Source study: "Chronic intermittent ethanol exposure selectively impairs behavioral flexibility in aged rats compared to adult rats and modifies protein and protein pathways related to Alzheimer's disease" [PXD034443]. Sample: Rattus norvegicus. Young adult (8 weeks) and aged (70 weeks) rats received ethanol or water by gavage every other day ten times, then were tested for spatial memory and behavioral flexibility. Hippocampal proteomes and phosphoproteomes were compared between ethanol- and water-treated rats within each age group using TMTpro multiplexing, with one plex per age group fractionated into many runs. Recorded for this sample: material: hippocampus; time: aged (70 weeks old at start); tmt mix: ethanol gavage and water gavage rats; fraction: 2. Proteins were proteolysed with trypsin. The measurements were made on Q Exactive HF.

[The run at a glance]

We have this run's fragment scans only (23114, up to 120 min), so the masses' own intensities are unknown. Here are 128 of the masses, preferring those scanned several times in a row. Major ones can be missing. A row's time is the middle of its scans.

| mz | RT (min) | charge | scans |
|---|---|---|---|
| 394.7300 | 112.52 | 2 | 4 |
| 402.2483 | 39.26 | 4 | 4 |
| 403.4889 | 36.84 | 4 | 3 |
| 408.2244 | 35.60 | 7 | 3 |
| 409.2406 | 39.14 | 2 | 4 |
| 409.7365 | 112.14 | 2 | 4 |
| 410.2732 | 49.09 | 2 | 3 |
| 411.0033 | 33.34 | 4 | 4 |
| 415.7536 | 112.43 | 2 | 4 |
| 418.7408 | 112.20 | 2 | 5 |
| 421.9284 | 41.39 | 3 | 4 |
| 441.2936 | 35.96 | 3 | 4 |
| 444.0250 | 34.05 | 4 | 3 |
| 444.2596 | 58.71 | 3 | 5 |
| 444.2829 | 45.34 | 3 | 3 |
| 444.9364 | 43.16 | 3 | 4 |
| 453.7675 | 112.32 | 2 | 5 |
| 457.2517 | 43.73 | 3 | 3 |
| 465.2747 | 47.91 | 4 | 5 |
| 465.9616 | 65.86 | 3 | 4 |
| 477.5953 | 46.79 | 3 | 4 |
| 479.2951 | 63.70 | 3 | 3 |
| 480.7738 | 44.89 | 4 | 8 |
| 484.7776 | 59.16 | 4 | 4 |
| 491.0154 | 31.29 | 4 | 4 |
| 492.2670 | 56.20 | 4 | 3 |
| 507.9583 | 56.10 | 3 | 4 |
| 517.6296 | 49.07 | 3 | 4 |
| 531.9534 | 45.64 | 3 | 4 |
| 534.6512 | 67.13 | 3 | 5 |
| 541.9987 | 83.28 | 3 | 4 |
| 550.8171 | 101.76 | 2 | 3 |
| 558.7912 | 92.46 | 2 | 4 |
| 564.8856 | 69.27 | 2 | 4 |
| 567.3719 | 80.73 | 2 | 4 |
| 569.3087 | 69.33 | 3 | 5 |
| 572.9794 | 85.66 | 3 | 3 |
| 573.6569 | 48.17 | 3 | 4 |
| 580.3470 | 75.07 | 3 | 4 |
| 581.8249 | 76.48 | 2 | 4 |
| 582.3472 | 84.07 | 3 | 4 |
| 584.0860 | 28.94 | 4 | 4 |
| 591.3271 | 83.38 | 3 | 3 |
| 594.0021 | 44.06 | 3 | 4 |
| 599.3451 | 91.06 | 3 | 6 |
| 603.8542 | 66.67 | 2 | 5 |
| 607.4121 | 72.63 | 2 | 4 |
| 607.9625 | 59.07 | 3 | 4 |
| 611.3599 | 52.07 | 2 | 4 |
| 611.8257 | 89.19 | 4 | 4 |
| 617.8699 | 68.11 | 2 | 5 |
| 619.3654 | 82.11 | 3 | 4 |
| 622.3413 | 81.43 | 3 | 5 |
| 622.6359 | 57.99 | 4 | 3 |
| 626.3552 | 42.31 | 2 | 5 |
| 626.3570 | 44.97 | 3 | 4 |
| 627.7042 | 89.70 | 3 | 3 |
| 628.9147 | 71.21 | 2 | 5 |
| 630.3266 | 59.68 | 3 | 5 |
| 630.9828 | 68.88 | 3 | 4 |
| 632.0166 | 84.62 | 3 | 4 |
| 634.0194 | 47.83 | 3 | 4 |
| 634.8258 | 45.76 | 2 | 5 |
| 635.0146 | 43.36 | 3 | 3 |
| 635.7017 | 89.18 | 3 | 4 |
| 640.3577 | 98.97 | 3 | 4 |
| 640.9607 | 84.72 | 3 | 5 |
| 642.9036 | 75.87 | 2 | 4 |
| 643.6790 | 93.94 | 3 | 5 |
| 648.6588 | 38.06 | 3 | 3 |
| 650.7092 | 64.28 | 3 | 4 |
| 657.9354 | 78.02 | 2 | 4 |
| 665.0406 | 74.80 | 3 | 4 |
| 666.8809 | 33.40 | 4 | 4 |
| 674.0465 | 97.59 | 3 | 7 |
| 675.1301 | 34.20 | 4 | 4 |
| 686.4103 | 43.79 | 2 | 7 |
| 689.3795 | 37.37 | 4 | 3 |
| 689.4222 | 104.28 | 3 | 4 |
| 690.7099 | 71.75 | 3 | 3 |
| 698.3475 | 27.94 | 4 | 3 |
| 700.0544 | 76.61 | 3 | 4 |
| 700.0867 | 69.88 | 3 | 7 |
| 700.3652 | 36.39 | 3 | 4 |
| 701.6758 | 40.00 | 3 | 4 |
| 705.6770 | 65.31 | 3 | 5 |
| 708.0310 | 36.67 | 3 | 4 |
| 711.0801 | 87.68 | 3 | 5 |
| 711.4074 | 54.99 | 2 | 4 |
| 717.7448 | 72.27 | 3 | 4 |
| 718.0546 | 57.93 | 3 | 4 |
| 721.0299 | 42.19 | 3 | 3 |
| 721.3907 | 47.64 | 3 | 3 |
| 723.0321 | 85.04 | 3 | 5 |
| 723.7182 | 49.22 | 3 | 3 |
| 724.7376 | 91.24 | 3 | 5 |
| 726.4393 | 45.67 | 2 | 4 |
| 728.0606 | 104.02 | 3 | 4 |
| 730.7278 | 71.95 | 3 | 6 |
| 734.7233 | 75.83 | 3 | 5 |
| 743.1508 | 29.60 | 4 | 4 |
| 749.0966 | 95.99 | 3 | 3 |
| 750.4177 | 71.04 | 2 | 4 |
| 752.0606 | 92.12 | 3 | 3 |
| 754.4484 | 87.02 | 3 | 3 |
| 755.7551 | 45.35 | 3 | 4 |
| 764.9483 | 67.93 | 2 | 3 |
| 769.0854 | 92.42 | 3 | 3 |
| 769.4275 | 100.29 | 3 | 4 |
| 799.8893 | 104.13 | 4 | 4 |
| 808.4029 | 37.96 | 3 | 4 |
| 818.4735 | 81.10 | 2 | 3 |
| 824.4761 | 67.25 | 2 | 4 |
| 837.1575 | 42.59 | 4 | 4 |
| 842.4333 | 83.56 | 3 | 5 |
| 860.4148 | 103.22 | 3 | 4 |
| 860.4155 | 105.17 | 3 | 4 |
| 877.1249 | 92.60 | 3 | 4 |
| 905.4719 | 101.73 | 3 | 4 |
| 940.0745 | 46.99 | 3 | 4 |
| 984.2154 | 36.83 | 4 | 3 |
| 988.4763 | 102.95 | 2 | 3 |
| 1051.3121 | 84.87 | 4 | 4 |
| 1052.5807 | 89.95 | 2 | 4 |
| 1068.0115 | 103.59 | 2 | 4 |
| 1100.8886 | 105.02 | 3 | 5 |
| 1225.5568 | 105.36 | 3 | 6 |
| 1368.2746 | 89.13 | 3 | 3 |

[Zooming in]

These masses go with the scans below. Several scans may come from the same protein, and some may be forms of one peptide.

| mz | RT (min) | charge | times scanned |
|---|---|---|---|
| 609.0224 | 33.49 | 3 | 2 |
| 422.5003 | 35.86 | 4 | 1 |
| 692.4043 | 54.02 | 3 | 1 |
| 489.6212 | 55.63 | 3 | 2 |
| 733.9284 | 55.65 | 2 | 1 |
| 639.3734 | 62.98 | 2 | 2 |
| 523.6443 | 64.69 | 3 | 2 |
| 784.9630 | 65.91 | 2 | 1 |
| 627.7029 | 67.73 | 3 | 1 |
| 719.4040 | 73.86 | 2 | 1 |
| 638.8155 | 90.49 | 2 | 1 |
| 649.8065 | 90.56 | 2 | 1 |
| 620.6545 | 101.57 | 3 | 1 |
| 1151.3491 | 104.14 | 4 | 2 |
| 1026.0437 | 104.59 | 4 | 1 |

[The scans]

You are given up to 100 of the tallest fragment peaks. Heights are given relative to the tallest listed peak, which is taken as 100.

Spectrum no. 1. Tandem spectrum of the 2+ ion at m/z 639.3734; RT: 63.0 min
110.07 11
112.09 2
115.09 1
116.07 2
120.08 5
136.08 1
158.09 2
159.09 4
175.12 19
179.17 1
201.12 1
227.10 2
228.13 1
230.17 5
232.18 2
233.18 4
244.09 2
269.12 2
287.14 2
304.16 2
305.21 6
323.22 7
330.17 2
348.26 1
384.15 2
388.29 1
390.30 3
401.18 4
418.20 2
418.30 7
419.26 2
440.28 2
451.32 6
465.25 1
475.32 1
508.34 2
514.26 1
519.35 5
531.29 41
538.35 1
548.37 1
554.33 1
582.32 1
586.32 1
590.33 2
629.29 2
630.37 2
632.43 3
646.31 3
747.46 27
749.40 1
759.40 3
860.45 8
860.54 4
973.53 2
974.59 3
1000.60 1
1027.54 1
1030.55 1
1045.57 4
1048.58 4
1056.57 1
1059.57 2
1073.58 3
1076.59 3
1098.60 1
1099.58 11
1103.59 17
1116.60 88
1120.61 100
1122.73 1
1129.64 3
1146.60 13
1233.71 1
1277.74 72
Possible sequences:
#1 [+304.2071]-LTLDINER (confidence 0.99)
Peak annotations:
175.12 → y1
304.16 → y2
418.20 → y3
531.29 → y4
646.31 → y5
759.40 → y6
860.45 → y7
418.30 → b1
519.35 → b2
632.43 → b3
747.46 → b4
860.54 → b5
974.59 → b6
158.09 → y1-NH3
287.14 → y2-NH3
401.18 → y3-NH3
514.26 → y4-NH3
629.29 → y5-NH3
390.30 → a1
630.37 → p-H2O++
1277.74 → p
330.17 → int TLD
112.09 → R-NH3 immonium
305.21 → tag ion

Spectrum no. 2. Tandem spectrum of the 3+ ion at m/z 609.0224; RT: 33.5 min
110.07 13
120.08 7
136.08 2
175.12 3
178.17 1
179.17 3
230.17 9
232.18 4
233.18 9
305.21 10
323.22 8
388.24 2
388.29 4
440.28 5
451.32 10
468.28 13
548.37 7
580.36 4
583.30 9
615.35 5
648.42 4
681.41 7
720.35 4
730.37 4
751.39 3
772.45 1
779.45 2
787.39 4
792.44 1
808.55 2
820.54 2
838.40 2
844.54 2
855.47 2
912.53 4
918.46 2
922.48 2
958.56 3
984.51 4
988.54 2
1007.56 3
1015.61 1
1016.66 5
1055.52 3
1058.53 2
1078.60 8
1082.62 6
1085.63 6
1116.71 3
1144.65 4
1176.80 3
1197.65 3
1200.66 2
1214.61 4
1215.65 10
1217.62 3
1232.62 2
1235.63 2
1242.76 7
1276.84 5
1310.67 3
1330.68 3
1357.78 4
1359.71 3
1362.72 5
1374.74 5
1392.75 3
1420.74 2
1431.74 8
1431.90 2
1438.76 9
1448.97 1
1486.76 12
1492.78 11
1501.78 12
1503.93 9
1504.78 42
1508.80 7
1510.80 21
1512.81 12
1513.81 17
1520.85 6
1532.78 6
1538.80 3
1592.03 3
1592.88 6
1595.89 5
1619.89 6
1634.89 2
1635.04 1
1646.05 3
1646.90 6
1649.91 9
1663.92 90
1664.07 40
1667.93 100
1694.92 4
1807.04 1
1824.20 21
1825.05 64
Possible sequences:
#1 [+304.2071]-YDK[+304.2071]ETEK[+304.2071] (confidence 0.90)
Peak annotations:
451.32 → y1
580.36 → y2
681.41 → y3
1242.76 → y5
1357.78 → y6
468.28 → b1
583.30 → b2
1015.61 → b3
1144.65 → b4
1374.74 → b6
792.44 → y4-H2O
440.28 → a1
1825.05 → p
136.08 → Y immonium
305.21 → tag ion

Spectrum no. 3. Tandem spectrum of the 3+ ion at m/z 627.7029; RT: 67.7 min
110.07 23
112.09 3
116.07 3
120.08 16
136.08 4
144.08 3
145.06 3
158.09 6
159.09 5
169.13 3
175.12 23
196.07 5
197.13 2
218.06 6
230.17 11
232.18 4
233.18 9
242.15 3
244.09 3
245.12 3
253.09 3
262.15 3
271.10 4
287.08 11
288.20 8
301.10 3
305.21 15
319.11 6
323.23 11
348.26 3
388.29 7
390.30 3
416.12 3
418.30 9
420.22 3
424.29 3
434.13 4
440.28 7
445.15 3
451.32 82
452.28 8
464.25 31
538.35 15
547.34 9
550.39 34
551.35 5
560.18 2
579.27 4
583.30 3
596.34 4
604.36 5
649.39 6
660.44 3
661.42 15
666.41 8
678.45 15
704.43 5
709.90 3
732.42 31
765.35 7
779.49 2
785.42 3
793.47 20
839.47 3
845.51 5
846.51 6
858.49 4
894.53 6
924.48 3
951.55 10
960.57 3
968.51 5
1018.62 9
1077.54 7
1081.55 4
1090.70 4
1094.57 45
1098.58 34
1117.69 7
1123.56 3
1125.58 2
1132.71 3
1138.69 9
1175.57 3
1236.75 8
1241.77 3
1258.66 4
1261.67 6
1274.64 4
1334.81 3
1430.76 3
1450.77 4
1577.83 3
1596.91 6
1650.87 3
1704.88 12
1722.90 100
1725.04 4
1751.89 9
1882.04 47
Possible sequences:
#1 [+304.2071]-LEGQLQELQSK[+304.2071] (confidence 0.99)
Peak annotations:
451.32 → y1
538.35 → y2
666.41 → y3
779.49 → y4
418.30 → b1
547.34 → b2
604.36 → b3
732.42 → b4
845.51 → b5
649.39 → y3-NH3
390.30 → a1
704.43 → a4
305.21 → tag ion
846.51 → b5 isotope

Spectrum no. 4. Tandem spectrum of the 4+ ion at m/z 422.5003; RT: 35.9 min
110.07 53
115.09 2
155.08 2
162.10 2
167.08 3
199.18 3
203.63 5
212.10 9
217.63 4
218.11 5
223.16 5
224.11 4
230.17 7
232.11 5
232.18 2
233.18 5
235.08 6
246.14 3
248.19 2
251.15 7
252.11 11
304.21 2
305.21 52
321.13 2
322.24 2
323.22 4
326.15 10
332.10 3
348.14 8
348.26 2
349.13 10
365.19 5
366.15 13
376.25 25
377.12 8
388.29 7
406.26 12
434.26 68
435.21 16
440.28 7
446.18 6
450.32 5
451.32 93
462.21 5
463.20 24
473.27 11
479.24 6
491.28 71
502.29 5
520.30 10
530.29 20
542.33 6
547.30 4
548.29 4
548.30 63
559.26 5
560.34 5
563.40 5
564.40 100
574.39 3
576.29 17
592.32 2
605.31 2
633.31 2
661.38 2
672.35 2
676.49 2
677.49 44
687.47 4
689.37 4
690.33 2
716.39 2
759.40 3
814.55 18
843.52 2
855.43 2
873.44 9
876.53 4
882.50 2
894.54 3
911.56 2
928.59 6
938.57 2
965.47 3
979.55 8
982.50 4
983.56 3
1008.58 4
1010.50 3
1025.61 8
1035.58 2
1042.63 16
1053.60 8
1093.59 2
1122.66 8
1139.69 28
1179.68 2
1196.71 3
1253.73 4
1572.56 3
Possible sequences:
#1 [+304.2071]-EGGPNNHLLK[+304.2071] (confidence 0.99)
Peak annotations:
451.32 → y1
564.40 → y2
677.49 → y3
814.55 → y4
928.59 → y5
1042.63 → y6
1139.69 → y7
1196.71 → y8
1253.73 → y9
434.26 → b1
491.28 → b2
548.30 → b3
759.40 → b5
873.44 → b6
1010.50 → b7
911.56 → y5-NH3
1025.61 → y6-NH3
1122.66 → y7-NH3
1179.68 → y8-NH3
473.27 → b2-H2O
530.29 → b3-H2O
855.43 → b6-H2O
406.26 → a1
520.30 → a3
982.50 → a7
155.08 → int GP
212.10 → int PN
223.16 → int HL-CO
224.11 → int NH-CO
251.15 → int HL
252.11 → int NH
326.15 → int PNN
365.19 → int NHL
366.15 → int NNH
463.20 → int PNNH
479.24 → int NNHL
576.29 → int PNNHL
689.37 → int PNNHLL
110.07 → H immonium
305.21 → tag ion

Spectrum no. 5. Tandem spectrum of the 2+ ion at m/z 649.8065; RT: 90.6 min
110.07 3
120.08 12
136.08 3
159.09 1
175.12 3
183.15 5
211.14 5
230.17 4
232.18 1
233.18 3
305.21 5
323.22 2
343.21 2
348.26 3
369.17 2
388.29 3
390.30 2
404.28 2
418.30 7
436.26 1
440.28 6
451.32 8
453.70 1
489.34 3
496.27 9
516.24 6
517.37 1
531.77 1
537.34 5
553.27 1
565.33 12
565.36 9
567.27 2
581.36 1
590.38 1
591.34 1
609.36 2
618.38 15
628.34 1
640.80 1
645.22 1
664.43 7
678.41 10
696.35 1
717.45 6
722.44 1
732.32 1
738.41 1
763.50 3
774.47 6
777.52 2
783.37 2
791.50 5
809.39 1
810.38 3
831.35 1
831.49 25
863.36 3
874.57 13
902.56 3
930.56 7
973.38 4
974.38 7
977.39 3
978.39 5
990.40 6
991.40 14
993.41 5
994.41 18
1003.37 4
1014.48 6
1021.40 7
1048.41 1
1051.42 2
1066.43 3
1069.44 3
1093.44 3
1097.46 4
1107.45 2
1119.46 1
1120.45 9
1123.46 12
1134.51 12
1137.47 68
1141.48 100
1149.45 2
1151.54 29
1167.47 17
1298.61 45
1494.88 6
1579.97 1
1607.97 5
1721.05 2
Possible sequences: not identified

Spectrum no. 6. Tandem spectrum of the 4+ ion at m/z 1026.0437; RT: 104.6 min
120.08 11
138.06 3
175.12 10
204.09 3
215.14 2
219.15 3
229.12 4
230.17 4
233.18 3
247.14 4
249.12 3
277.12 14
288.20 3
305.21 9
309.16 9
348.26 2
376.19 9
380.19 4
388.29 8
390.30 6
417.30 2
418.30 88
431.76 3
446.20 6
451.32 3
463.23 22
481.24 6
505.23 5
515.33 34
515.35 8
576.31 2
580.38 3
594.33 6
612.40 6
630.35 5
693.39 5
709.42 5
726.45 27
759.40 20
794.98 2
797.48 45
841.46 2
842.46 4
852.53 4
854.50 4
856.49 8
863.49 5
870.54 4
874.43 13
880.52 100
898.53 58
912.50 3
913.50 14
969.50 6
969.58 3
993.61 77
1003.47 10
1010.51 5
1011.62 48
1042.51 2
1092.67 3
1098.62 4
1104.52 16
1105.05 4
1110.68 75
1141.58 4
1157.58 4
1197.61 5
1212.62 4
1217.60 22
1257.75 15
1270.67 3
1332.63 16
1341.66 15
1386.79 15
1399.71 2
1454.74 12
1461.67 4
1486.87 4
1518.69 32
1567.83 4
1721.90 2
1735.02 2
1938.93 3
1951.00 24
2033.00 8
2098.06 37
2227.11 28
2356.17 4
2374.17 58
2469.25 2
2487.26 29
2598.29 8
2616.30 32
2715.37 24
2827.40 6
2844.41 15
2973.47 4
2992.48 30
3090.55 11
Possible sequences:
#1 [+304.2071]-IPPNATLVFEVELFEFK[+304.2071]GEDLTEDEDGGIIR (confidence 0.99)
Peak annotations:
175.12 → y1
288.20 → y2
515.33 → y5
630.35 → y6
759.40 → y7
874.43 → y8
1003.47 → y9
1104.52 → y10
1217.60 → y11
1332.63 → y12
1461.67 → y13
1518.69 → y14
1951.00 → y15
2098.06 → y16
2227.11 → y17
2374.17 → y18
2487.26 → y19
2616.30 → y20
2715.37 → y21
2844.41 → y22
3090.55 → y24
418.30 → b1
515.35 → b2
612.40 → b3
726.45 → b4
797.48 → b5
898.53 → b6
1011.62 → b7
1110.68 → b8
1257.75 → b9
1386.79 → b10
1105.05 → y17-H2O++
2356.17 → y18-H2O
2469.25 → y19-H2O
2598.29 → y20-H2O
2827.40 → y22-NH3
2973.47 → y23-H2O
709.42 → b4-NH3
880.52 → b6-H2O
993.61 → b7-H2O
1092.67 → b8-H2O
390.30 → a1
870.54 → a6
215.14 → int TL
219.15 → int VF-CO
229.12 → int EV
247.14 → int VF
249.12 → int FE-CO
277.12 → int FE
309.16 → int PPN
376.19 → int VFE
380.19 → int PPNA
481.24 → int PPNAT
505.23 → int FEVE
580.38 → int FK[+304.2071]
594.33 → int PPNATL
856.49 → int FEFK[+304.2071]
120.08 → F immonium
305.21 → tag ion

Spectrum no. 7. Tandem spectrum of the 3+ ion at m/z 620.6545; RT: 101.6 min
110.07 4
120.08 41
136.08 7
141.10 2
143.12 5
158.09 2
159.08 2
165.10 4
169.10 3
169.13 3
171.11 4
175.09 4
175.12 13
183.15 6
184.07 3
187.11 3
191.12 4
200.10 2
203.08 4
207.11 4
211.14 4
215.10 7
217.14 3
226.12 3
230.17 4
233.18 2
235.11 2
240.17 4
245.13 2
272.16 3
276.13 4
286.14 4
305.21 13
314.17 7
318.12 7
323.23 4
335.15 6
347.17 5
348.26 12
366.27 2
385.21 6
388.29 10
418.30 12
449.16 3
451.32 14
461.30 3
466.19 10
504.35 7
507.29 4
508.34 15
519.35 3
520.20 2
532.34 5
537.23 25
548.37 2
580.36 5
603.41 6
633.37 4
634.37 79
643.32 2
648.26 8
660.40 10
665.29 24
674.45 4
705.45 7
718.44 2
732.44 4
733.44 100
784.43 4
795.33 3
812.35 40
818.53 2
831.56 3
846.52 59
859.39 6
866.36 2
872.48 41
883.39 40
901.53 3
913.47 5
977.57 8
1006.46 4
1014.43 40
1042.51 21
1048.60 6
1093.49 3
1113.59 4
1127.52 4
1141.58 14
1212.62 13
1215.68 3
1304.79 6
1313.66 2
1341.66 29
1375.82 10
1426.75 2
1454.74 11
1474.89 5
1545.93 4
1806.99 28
Possible sequences:
#1 [+304.2071]-ITDVIMAFQAMC[+57.0215]R (confidence 0.99)
Peak annotations:
175.12 → y1
335.15 → y2
466.19 → y3
537.23 → y4
665.29 → y5
812.35 → y6
883.39 → y7
1014.43 → y8
1127.52 → y9
418.30 → b1
519.35 → b2
634.37 → b3
733.44 → b4
846.52 → b5
977.57 → b6
1048.60 → b7
158.09 → y1-NH3
318.12 → y2-NH3
449.16 → y3-NH3
520.20 → y4-NH3
648.26 → y5-NH3
795.33 → y6-NH3
866.36 → y7-NH3
705.45 → a4
818.53 → a5
175.09 → int MA-CO
187.11 → int DV-CO
200.10 → int QA
203.08 → int MA
215.10 → int DV
217.14 → int IM-CO
245.13 → int IM
276.13 → int FQ
347.17 → int AFQ
120.08 → F immonium
305.21 → tag ion

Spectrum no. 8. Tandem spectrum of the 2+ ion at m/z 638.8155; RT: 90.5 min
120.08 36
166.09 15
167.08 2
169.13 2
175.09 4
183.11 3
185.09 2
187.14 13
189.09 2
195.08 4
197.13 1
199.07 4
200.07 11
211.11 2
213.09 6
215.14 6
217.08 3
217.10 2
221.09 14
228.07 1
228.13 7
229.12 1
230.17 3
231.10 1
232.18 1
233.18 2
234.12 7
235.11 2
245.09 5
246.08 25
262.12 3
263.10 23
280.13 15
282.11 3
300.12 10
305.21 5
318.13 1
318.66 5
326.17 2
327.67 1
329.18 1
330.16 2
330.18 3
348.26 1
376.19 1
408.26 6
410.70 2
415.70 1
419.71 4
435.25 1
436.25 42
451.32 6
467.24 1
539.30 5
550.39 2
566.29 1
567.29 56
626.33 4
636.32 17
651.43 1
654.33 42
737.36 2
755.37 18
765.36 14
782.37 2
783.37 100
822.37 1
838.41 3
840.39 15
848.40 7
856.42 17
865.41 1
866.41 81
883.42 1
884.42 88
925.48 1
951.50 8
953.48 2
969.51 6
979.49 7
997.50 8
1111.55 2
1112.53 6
Possible sequences:
#1 [+304.2071]-MMSETLNF (confidence 0.99)
Peak annotations:
166.09 → y1
280.13 → y2
436.25 → b1
567.29 → b2
654.33 → b3
783.37 → b4
884.42 → b5
997.50 → b6
1111.55 → b7
262.12 → y2-H2O
263.10 → y2-NH3
376.19 → y3-NH3
636.32 → b3-H2O
765.36 → b4-H2O
866.41 → b5-H2O
979.49 → b6-H2O
408.26 → a1
539.30 → a2
626.33 → a3
755.37 → a4
856.42 → a5
969.51 → a6
187.14 → int TL-CO
189.09 → int SE-CO
197.13 → int TL-H2O
199.07 → int SE-H2O
213.09 → int ET-H2O
215.14 → int TL
217.08 → int SE
228.13 → int LN
231.10 → int ET
300.12 → int SET-H2O
318.13 → int SET
329.18 → int TLN
120.08 → F immonium
305.21 → tag ion

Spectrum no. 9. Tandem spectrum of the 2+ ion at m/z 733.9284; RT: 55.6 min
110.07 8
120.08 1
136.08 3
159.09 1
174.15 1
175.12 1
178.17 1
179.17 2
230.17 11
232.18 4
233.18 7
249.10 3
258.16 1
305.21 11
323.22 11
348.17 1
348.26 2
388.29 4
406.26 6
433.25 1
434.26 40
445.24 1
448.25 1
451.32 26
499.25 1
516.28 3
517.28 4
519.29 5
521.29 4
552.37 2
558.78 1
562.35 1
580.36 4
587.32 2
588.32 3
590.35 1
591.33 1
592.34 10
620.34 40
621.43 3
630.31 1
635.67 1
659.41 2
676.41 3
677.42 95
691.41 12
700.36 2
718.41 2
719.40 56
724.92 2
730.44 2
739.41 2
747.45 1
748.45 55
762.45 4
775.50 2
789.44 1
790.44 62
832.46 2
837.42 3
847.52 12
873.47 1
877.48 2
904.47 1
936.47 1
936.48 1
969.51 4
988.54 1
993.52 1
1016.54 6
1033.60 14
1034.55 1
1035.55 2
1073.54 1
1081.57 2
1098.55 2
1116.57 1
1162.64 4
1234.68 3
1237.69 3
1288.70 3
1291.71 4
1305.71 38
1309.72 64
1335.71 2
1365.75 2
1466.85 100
Possible sequences:
#1 [+304.2071]-EWVAPEK[+304.2071] (confidence 0.99)
Peak annotations:
451.32 → y1
580.36 → y2
677.42 → y3
748.45 → y4
847.52 → y5
1033.60 → y6
434.26 → b1
620.34 → b2
719.40 → b3
790.44 → b4
1016.54 → b6
562.35 → y2-H2O
659.41 → y3-H2O
730.44 → y4-H2O
406.26 → a1
592.34 → a2
691.41 → a3
762.45 → a4
988.54 → a6
724.92 → p-H2O++
1466.85 → p
159.09 → W immonium
305.21 → tag ion

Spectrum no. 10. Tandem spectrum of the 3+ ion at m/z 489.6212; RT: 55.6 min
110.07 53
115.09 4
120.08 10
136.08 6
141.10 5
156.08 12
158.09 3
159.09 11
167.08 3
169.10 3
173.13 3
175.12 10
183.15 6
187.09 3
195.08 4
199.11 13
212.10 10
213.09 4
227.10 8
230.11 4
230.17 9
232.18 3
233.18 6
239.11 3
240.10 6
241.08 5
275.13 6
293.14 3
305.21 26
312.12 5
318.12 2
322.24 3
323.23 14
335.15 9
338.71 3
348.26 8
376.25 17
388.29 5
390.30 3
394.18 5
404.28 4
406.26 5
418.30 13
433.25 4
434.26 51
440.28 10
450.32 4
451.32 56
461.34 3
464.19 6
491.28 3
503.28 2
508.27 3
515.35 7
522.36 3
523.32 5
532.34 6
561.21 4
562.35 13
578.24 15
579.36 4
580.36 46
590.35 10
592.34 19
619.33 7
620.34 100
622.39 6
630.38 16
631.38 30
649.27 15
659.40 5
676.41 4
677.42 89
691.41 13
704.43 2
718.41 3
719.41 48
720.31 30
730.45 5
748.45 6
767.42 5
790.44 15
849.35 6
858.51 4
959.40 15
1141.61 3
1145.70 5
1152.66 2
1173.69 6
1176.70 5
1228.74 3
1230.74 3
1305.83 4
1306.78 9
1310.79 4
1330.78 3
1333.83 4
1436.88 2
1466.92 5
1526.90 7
The same neutral mass as scan 9, in a different charge state and at about the same time. Recurring here: that scan's b1, b2, b3, b4, y1, y2, y3 and y4.
Possible sequences:
#1 [+304.2071]-EWVAPEK[+304.2071] (confidence 0.99)
Peak annotations:
451.32 → y1
580.36 → y2
677.42 → y3
748.45 → y4
434.26 → b1
620.34 → b2
719.41 → b3
790.44 → b4
562.35 → y2-H2O
659.40 → y3-H2O
406.26 → a1
592.34 → a2
691.41 → a3
141.10 → int AP-CO
169.10 → int AP
199.11 → int PE-CO
227.10 → int PE
159.09 → W immonium
305.21 → tag ion

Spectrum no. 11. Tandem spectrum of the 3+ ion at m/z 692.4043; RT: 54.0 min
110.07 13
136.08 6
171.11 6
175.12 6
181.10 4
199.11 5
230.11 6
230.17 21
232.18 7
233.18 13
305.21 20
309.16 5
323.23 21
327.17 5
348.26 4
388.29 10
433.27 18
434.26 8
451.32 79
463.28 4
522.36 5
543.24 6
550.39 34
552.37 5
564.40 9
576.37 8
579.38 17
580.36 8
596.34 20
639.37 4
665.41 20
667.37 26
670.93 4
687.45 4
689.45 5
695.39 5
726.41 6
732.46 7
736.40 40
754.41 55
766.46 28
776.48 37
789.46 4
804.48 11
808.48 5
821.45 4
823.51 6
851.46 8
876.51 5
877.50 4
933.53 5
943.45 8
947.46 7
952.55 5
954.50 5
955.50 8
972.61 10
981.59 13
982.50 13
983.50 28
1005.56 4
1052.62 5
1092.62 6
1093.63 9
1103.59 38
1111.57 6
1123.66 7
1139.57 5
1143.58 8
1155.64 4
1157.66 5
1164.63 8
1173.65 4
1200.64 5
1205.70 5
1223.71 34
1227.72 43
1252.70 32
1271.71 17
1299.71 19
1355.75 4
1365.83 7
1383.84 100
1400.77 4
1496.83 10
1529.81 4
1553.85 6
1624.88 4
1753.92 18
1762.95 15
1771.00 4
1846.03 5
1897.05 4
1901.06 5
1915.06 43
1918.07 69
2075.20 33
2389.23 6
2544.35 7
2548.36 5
Possible sequences:
#1 [+304.2071]-EK[+304.2071]DAAEMLGAK[+304.2071] (confidence 0.90)
Peak annotations:
451.32 → y1
522.36 → y2
579.38 → y3
823.51 → y5
952.55 → y6
434.26 → b1
981.59 → b3
1052.62 → b4
1123.66 → b5
1252.70 → b6
1496.83 → b8
1553.85 → b9
1624.88 → b10
2075.20 → p
305.21 → tag ion
Further peaks fit a co-eluting peptide: [+304.2071]-QYASPMPTQTDVK[+304.2071] [z=3] - y2 550.39, b2 596.34, y3 665.41, b3 667.37, b4 754.41, y4 766.46, b5 851.46, b6 982.50, y7 1092.62

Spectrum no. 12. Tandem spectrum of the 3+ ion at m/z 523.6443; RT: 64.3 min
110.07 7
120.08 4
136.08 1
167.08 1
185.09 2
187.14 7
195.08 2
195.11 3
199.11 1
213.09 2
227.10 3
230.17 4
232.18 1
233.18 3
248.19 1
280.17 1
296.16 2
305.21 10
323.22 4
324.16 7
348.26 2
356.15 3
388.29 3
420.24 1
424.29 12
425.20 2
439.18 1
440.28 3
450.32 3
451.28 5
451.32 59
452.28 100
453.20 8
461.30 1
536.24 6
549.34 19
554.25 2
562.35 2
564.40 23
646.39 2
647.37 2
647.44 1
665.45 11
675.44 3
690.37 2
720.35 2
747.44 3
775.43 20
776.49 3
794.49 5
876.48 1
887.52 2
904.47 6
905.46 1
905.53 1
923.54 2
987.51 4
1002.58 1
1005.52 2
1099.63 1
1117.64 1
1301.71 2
Possible sequences:
#1 [+304.2071]-FPPEETLK[+304.2071] (confidence 0.99)
Peak annotations:
451.32 → y1
564.40 → y2
665.45 → y3
794.49 → y4
923.54 → y5
1117.64 → y7
452.28 → b1
549.34 → b2
646.39 → b3
775.43 → b4
904.47 → b5
1005.52 → b6
647.44 → y3-H2O
776.49 → y4-H2O
905.53 → y5-H2O
1002.58 → y6-H2O
1099.63 → y7-H2O
987.51 → b6-H2O
424.29 → a1
747.44 → a4
876.48 → a5
195.11 → int PP
199.11 → int PE-CO
227.10 → int PE
324.16 → int PPE
356.15 → int PEE
453.20 → int PPEE
554.25 → int PPEET
120.08 → F immonium
305.21 → tag ion

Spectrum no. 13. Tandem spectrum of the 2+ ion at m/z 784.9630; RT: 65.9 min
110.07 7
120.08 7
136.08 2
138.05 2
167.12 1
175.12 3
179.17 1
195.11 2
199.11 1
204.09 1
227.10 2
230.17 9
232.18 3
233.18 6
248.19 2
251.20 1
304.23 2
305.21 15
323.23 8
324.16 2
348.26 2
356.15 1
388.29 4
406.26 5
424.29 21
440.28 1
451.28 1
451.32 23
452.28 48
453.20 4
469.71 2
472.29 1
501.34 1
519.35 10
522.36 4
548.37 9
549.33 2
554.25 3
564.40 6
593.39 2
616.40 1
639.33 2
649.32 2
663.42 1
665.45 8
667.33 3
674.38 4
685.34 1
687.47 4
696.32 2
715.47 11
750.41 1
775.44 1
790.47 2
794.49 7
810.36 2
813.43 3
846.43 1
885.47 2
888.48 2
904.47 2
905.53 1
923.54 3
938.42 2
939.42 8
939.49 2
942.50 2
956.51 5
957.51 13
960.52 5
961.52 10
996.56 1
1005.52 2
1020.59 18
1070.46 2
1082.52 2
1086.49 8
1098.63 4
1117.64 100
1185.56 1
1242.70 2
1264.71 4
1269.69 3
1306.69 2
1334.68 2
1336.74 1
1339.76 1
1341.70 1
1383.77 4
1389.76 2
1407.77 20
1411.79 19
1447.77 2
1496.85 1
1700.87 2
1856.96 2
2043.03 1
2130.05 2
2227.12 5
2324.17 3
Same neutral mass as scan 12, at another charge, but 2 min later. Recurring here: scan 12's b5, b6, y1, y2, y3, y4, y5 and y7.
Possible sequences:
#1 [+304.2071]-FPPEETLK[+304.2071] (confidence 0.99)
Peak annotations:
451.32 → y1
564.40 → y2
665.45 → y3
794.49 → y4
923.54 → y5
1020.59 → y6
1117.64 → y7
452.28 → b1
549.33 → b2
904.47 → b5
1005.52 → b6
905.53 → y5-H2O
424.29 → a1
167.12 → int PP-CO
195.11 → int PP
199.11 → int PE-CO
227.10 → int PE
324.16 → int PPE
356.15 → int PEE
453.20 → int PPEE
554.25 → int PPEET
667.33 → int PPEETL
120.08 → F immonium
305.21 → tag ion

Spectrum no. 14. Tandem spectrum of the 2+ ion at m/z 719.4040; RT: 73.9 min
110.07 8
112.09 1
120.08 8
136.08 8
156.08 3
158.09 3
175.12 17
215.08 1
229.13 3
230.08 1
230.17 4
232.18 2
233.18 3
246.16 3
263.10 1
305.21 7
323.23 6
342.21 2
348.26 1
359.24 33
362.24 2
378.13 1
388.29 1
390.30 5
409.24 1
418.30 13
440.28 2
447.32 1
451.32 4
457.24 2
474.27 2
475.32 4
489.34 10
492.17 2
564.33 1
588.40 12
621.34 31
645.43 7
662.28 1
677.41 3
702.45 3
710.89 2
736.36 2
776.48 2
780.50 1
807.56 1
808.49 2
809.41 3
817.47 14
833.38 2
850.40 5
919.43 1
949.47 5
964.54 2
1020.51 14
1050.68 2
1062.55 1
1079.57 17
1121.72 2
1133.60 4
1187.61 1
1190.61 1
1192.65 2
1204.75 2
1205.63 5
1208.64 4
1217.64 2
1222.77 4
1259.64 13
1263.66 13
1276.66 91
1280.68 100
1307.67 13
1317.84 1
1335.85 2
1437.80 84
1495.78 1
Possible sequences:
#1 [+304.2071]-LAVNDFDLAR (confidence 0.99)
Peak annotations:
175.12 → y1
246.16 → y2
359.24 → y3
474.27 → y4
621.34 → y5
736.36 → y6
850.40 → y7
949.47 → y8
1020.51 → y9
418.30 → b1
489.34 → b2
588.40 → b3
702.45 → b4
817.47 → b5
964.54 → b6
1079.57 → b7
1192.65 → b8
158.09 → y1-NH3
229.13 → y2-NH3
342.21 → y3-NH3
457.24 → y4-NH3
833.38 → y7-NH3
1062.55 → b7-NH3
390.30 → a1
710.89 → p-NH3++
1437.80 → p
378.13 → int DFD
492.17 → int NDFD
112.09 → R-NH3 immonium
120.08 → F immonium
305.21 → tag ion

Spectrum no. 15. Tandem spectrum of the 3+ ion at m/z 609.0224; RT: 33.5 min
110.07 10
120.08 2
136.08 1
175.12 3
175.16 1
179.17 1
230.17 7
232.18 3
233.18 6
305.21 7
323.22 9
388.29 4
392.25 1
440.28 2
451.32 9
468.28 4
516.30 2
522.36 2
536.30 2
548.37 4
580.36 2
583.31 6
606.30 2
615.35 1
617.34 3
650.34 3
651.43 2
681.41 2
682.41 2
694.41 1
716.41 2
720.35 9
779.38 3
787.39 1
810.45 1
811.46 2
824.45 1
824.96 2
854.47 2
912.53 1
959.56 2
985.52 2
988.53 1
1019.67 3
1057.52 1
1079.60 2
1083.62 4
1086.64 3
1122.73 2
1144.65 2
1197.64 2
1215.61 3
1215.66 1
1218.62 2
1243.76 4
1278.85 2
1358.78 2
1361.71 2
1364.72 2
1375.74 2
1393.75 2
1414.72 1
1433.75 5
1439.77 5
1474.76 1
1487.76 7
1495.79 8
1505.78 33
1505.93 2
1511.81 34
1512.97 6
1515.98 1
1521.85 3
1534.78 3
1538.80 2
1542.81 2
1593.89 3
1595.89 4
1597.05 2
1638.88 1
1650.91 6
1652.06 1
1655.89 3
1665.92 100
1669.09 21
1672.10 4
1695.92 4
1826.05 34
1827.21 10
The same precursor as scan 2 and at about the same time. Recurring here: that scan's b1, b2, b4, y1, y2 and y3.
Possible sequences:
#1 [+304.2071]-YDK[+304.2071]ETEK[+304.2071] (confidence 0.90)
Peak annotations:
451.32 → y1
580.36 → y2
681.41 → y3
810.45 → y4
468.28 → b1
583.31 → b2
1144.65 → b4
440.28 → a1
136.08 → Y immonium
305.21 → tag ion

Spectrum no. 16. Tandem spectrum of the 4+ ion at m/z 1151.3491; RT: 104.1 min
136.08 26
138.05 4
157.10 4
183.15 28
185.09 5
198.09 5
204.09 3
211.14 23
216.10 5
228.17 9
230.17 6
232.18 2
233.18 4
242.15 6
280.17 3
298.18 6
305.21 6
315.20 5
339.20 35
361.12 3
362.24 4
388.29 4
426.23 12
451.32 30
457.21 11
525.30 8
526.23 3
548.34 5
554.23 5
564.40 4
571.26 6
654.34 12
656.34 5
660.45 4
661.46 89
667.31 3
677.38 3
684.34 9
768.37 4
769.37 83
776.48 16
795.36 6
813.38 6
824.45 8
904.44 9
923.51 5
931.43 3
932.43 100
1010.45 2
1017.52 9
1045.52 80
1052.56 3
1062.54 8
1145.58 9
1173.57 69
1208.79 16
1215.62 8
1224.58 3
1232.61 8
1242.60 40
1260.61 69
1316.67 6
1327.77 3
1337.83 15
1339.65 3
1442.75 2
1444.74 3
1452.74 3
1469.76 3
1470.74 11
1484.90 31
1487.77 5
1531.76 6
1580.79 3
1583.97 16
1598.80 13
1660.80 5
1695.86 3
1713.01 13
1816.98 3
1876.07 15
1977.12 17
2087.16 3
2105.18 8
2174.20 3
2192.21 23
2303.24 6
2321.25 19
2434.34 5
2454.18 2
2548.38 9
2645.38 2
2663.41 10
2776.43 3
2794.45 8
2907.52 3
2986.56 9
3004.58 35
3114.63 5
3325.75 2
Possible sequences:
#1 [+304.2071]-GYEDYLQSPLQPLMDNLESQTYEVFEK[+304.2071]DPIK[+304.2071] (confidence 0.99)
Peak annotations:
451.32 → y1
564.40 → y2
661.46 → y3
776.48 → y4
1208.79 → y5
1337.83 → y6
1484.90 → y7
1583.97 → y8
1713.01 → y9
1876.07 → y10
1977.12 → y11
2105.18 → y12
2192.21 → y13
2321.25 → y14
2434.34 → y15
2548.38 → y16
2663.41 → y17
2794.45 → y18
2907.52 → y19
3004.58 → y20
362.24 → b1
525.30 → b2
654.34 → b3
769.37 → b4
932.43 → b5
1045.52 → b6
1173.57 → b7
1260.61 → b8
1470.74 → b10
1598.80 → b11
1695.86 → b12
2087.16 → y12-H2O
2174.20 → y13-H2O
2303.24 → y14-H2O
2645.38 → y17-H2O
2776.43 → y18-H2O
2986.56 → y20-H2O
3114.63 → y21-H2O
3325.75 → y23-NH3
1242.60 → b8-H2O
1339.65 → b9-H2O
1452.74 → b10-H2O
1580.79 → b11-H2O
904.44 → a5
1017.52 → a6
1145.58 → a7
1232.61 → a8
1442.75 → a10
157.10 → int SP-CO
183.15 → int PL-CO
185.09 → int SP
198.09 → int QS-H2O
211.14 → int PL
216.10 → int QS
242.15 → int LQ
280.17 → int SPL-H2O
298.18 → int SPL
339.20 → int PLQ
361.12 → int MDN
426.23 → int LQSP
457.21 → int PLMD
548.34 → int K[+304.2071]D
571.26 → int PLMDN
677.38 → int EK[+304.2071]D
684.34 → int PLMDNL
824.45 → int FEK[+304.2071]D
136.08 → Y immonium
305.21 → tag ion

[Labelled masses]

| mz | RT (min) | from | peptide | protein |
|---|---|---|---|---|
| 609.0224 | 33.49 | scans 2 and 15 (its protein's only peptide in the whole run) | [+304.2071]-YDK[+304.2071]ETEK[+304.2071] | Arhgap26 (rests on one peptide) |
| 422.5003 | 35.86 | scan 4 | [+304.2071]-EGGPNNHLLK[+304.2071] | Cpe |
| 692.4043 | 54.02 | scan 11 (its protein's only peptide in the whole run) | [+304.2071]-EK[+304.2071]DAAEMLGAK[+304.2071] | Kif3b (rests on one peptide) |
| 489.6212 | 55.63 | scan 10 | [+304.2071]-EWVAPEK[+304.2071] | Prmt5 |
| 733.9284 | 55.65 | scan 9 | [+304.2071]-EWVAPEK[+304.2071] | Prmt5 |
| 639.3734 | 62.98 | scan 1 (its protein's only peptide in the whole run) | [+304.2071]-LTLDINER | Upf2 (rests on one peptide) |
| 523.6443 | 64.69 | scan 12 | [+304.2071]-FPPEETLK[+304.2071] | Cpe |
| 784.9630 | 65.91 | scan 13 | [+304.2071]-FPPEETLK[+304.2071] | Cpe |
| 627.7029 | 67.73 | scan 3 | [+304.2071]-LEGQLQELQSK[+304.2071] | Myh11 |
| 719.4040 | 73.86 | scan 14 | [+304.2071]-LAVNDFDLAR | Fkbp4 |
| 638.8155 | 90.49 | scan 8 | [+304.2071]-MMSETLNF | Cpe |
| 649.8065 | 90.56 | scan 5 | unknown | - |
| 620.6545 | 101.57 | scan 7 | [+304.2071]-ITDVIMAFQAMC[+57.0215]R | Myh11 |
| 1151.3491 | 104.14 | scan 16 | [+304.2071]-GYEDYLQSPLQPLMDNLESQTYEVFEK[+304.2071]DPIK[+304.2071] | Prmt5 |
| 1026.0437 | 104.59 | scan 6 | [+304.2071]-IPPNATLVFEVELFEFK[+304.2071]GEDLTEDEDGGIIR | Fkbp4 |

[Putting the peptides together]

- Scans 3 and 7: 2 peptides of Myosin heavy chain 11 (Myh11, A0A8I5ZNN9). These scans cover residues 793-805 and 1264-1274 of its 1980 residues.
- Scans 4, 8, 12 and 13: 3 peptides of Carboxypeptidase E (Cpe, P15087). These scans cover residues 204-213, 348-355 and 469-476 of its 476 residues.
- Scans 6 and 14: 2 peptides of Peptidyl-prolyl cis-trans isomerase FKBP4 (Fkbp4, Q9QVC8). These scans cover residues 122-152 and 364-373 of its 458 residues.
- Scans 9, 10 and 16: 2 peptides of Protein arginine N-methyltransferase 5 (Prmt5, A6KGU5). These scans cover residues 303-333 and 422-428 of its 637 residues.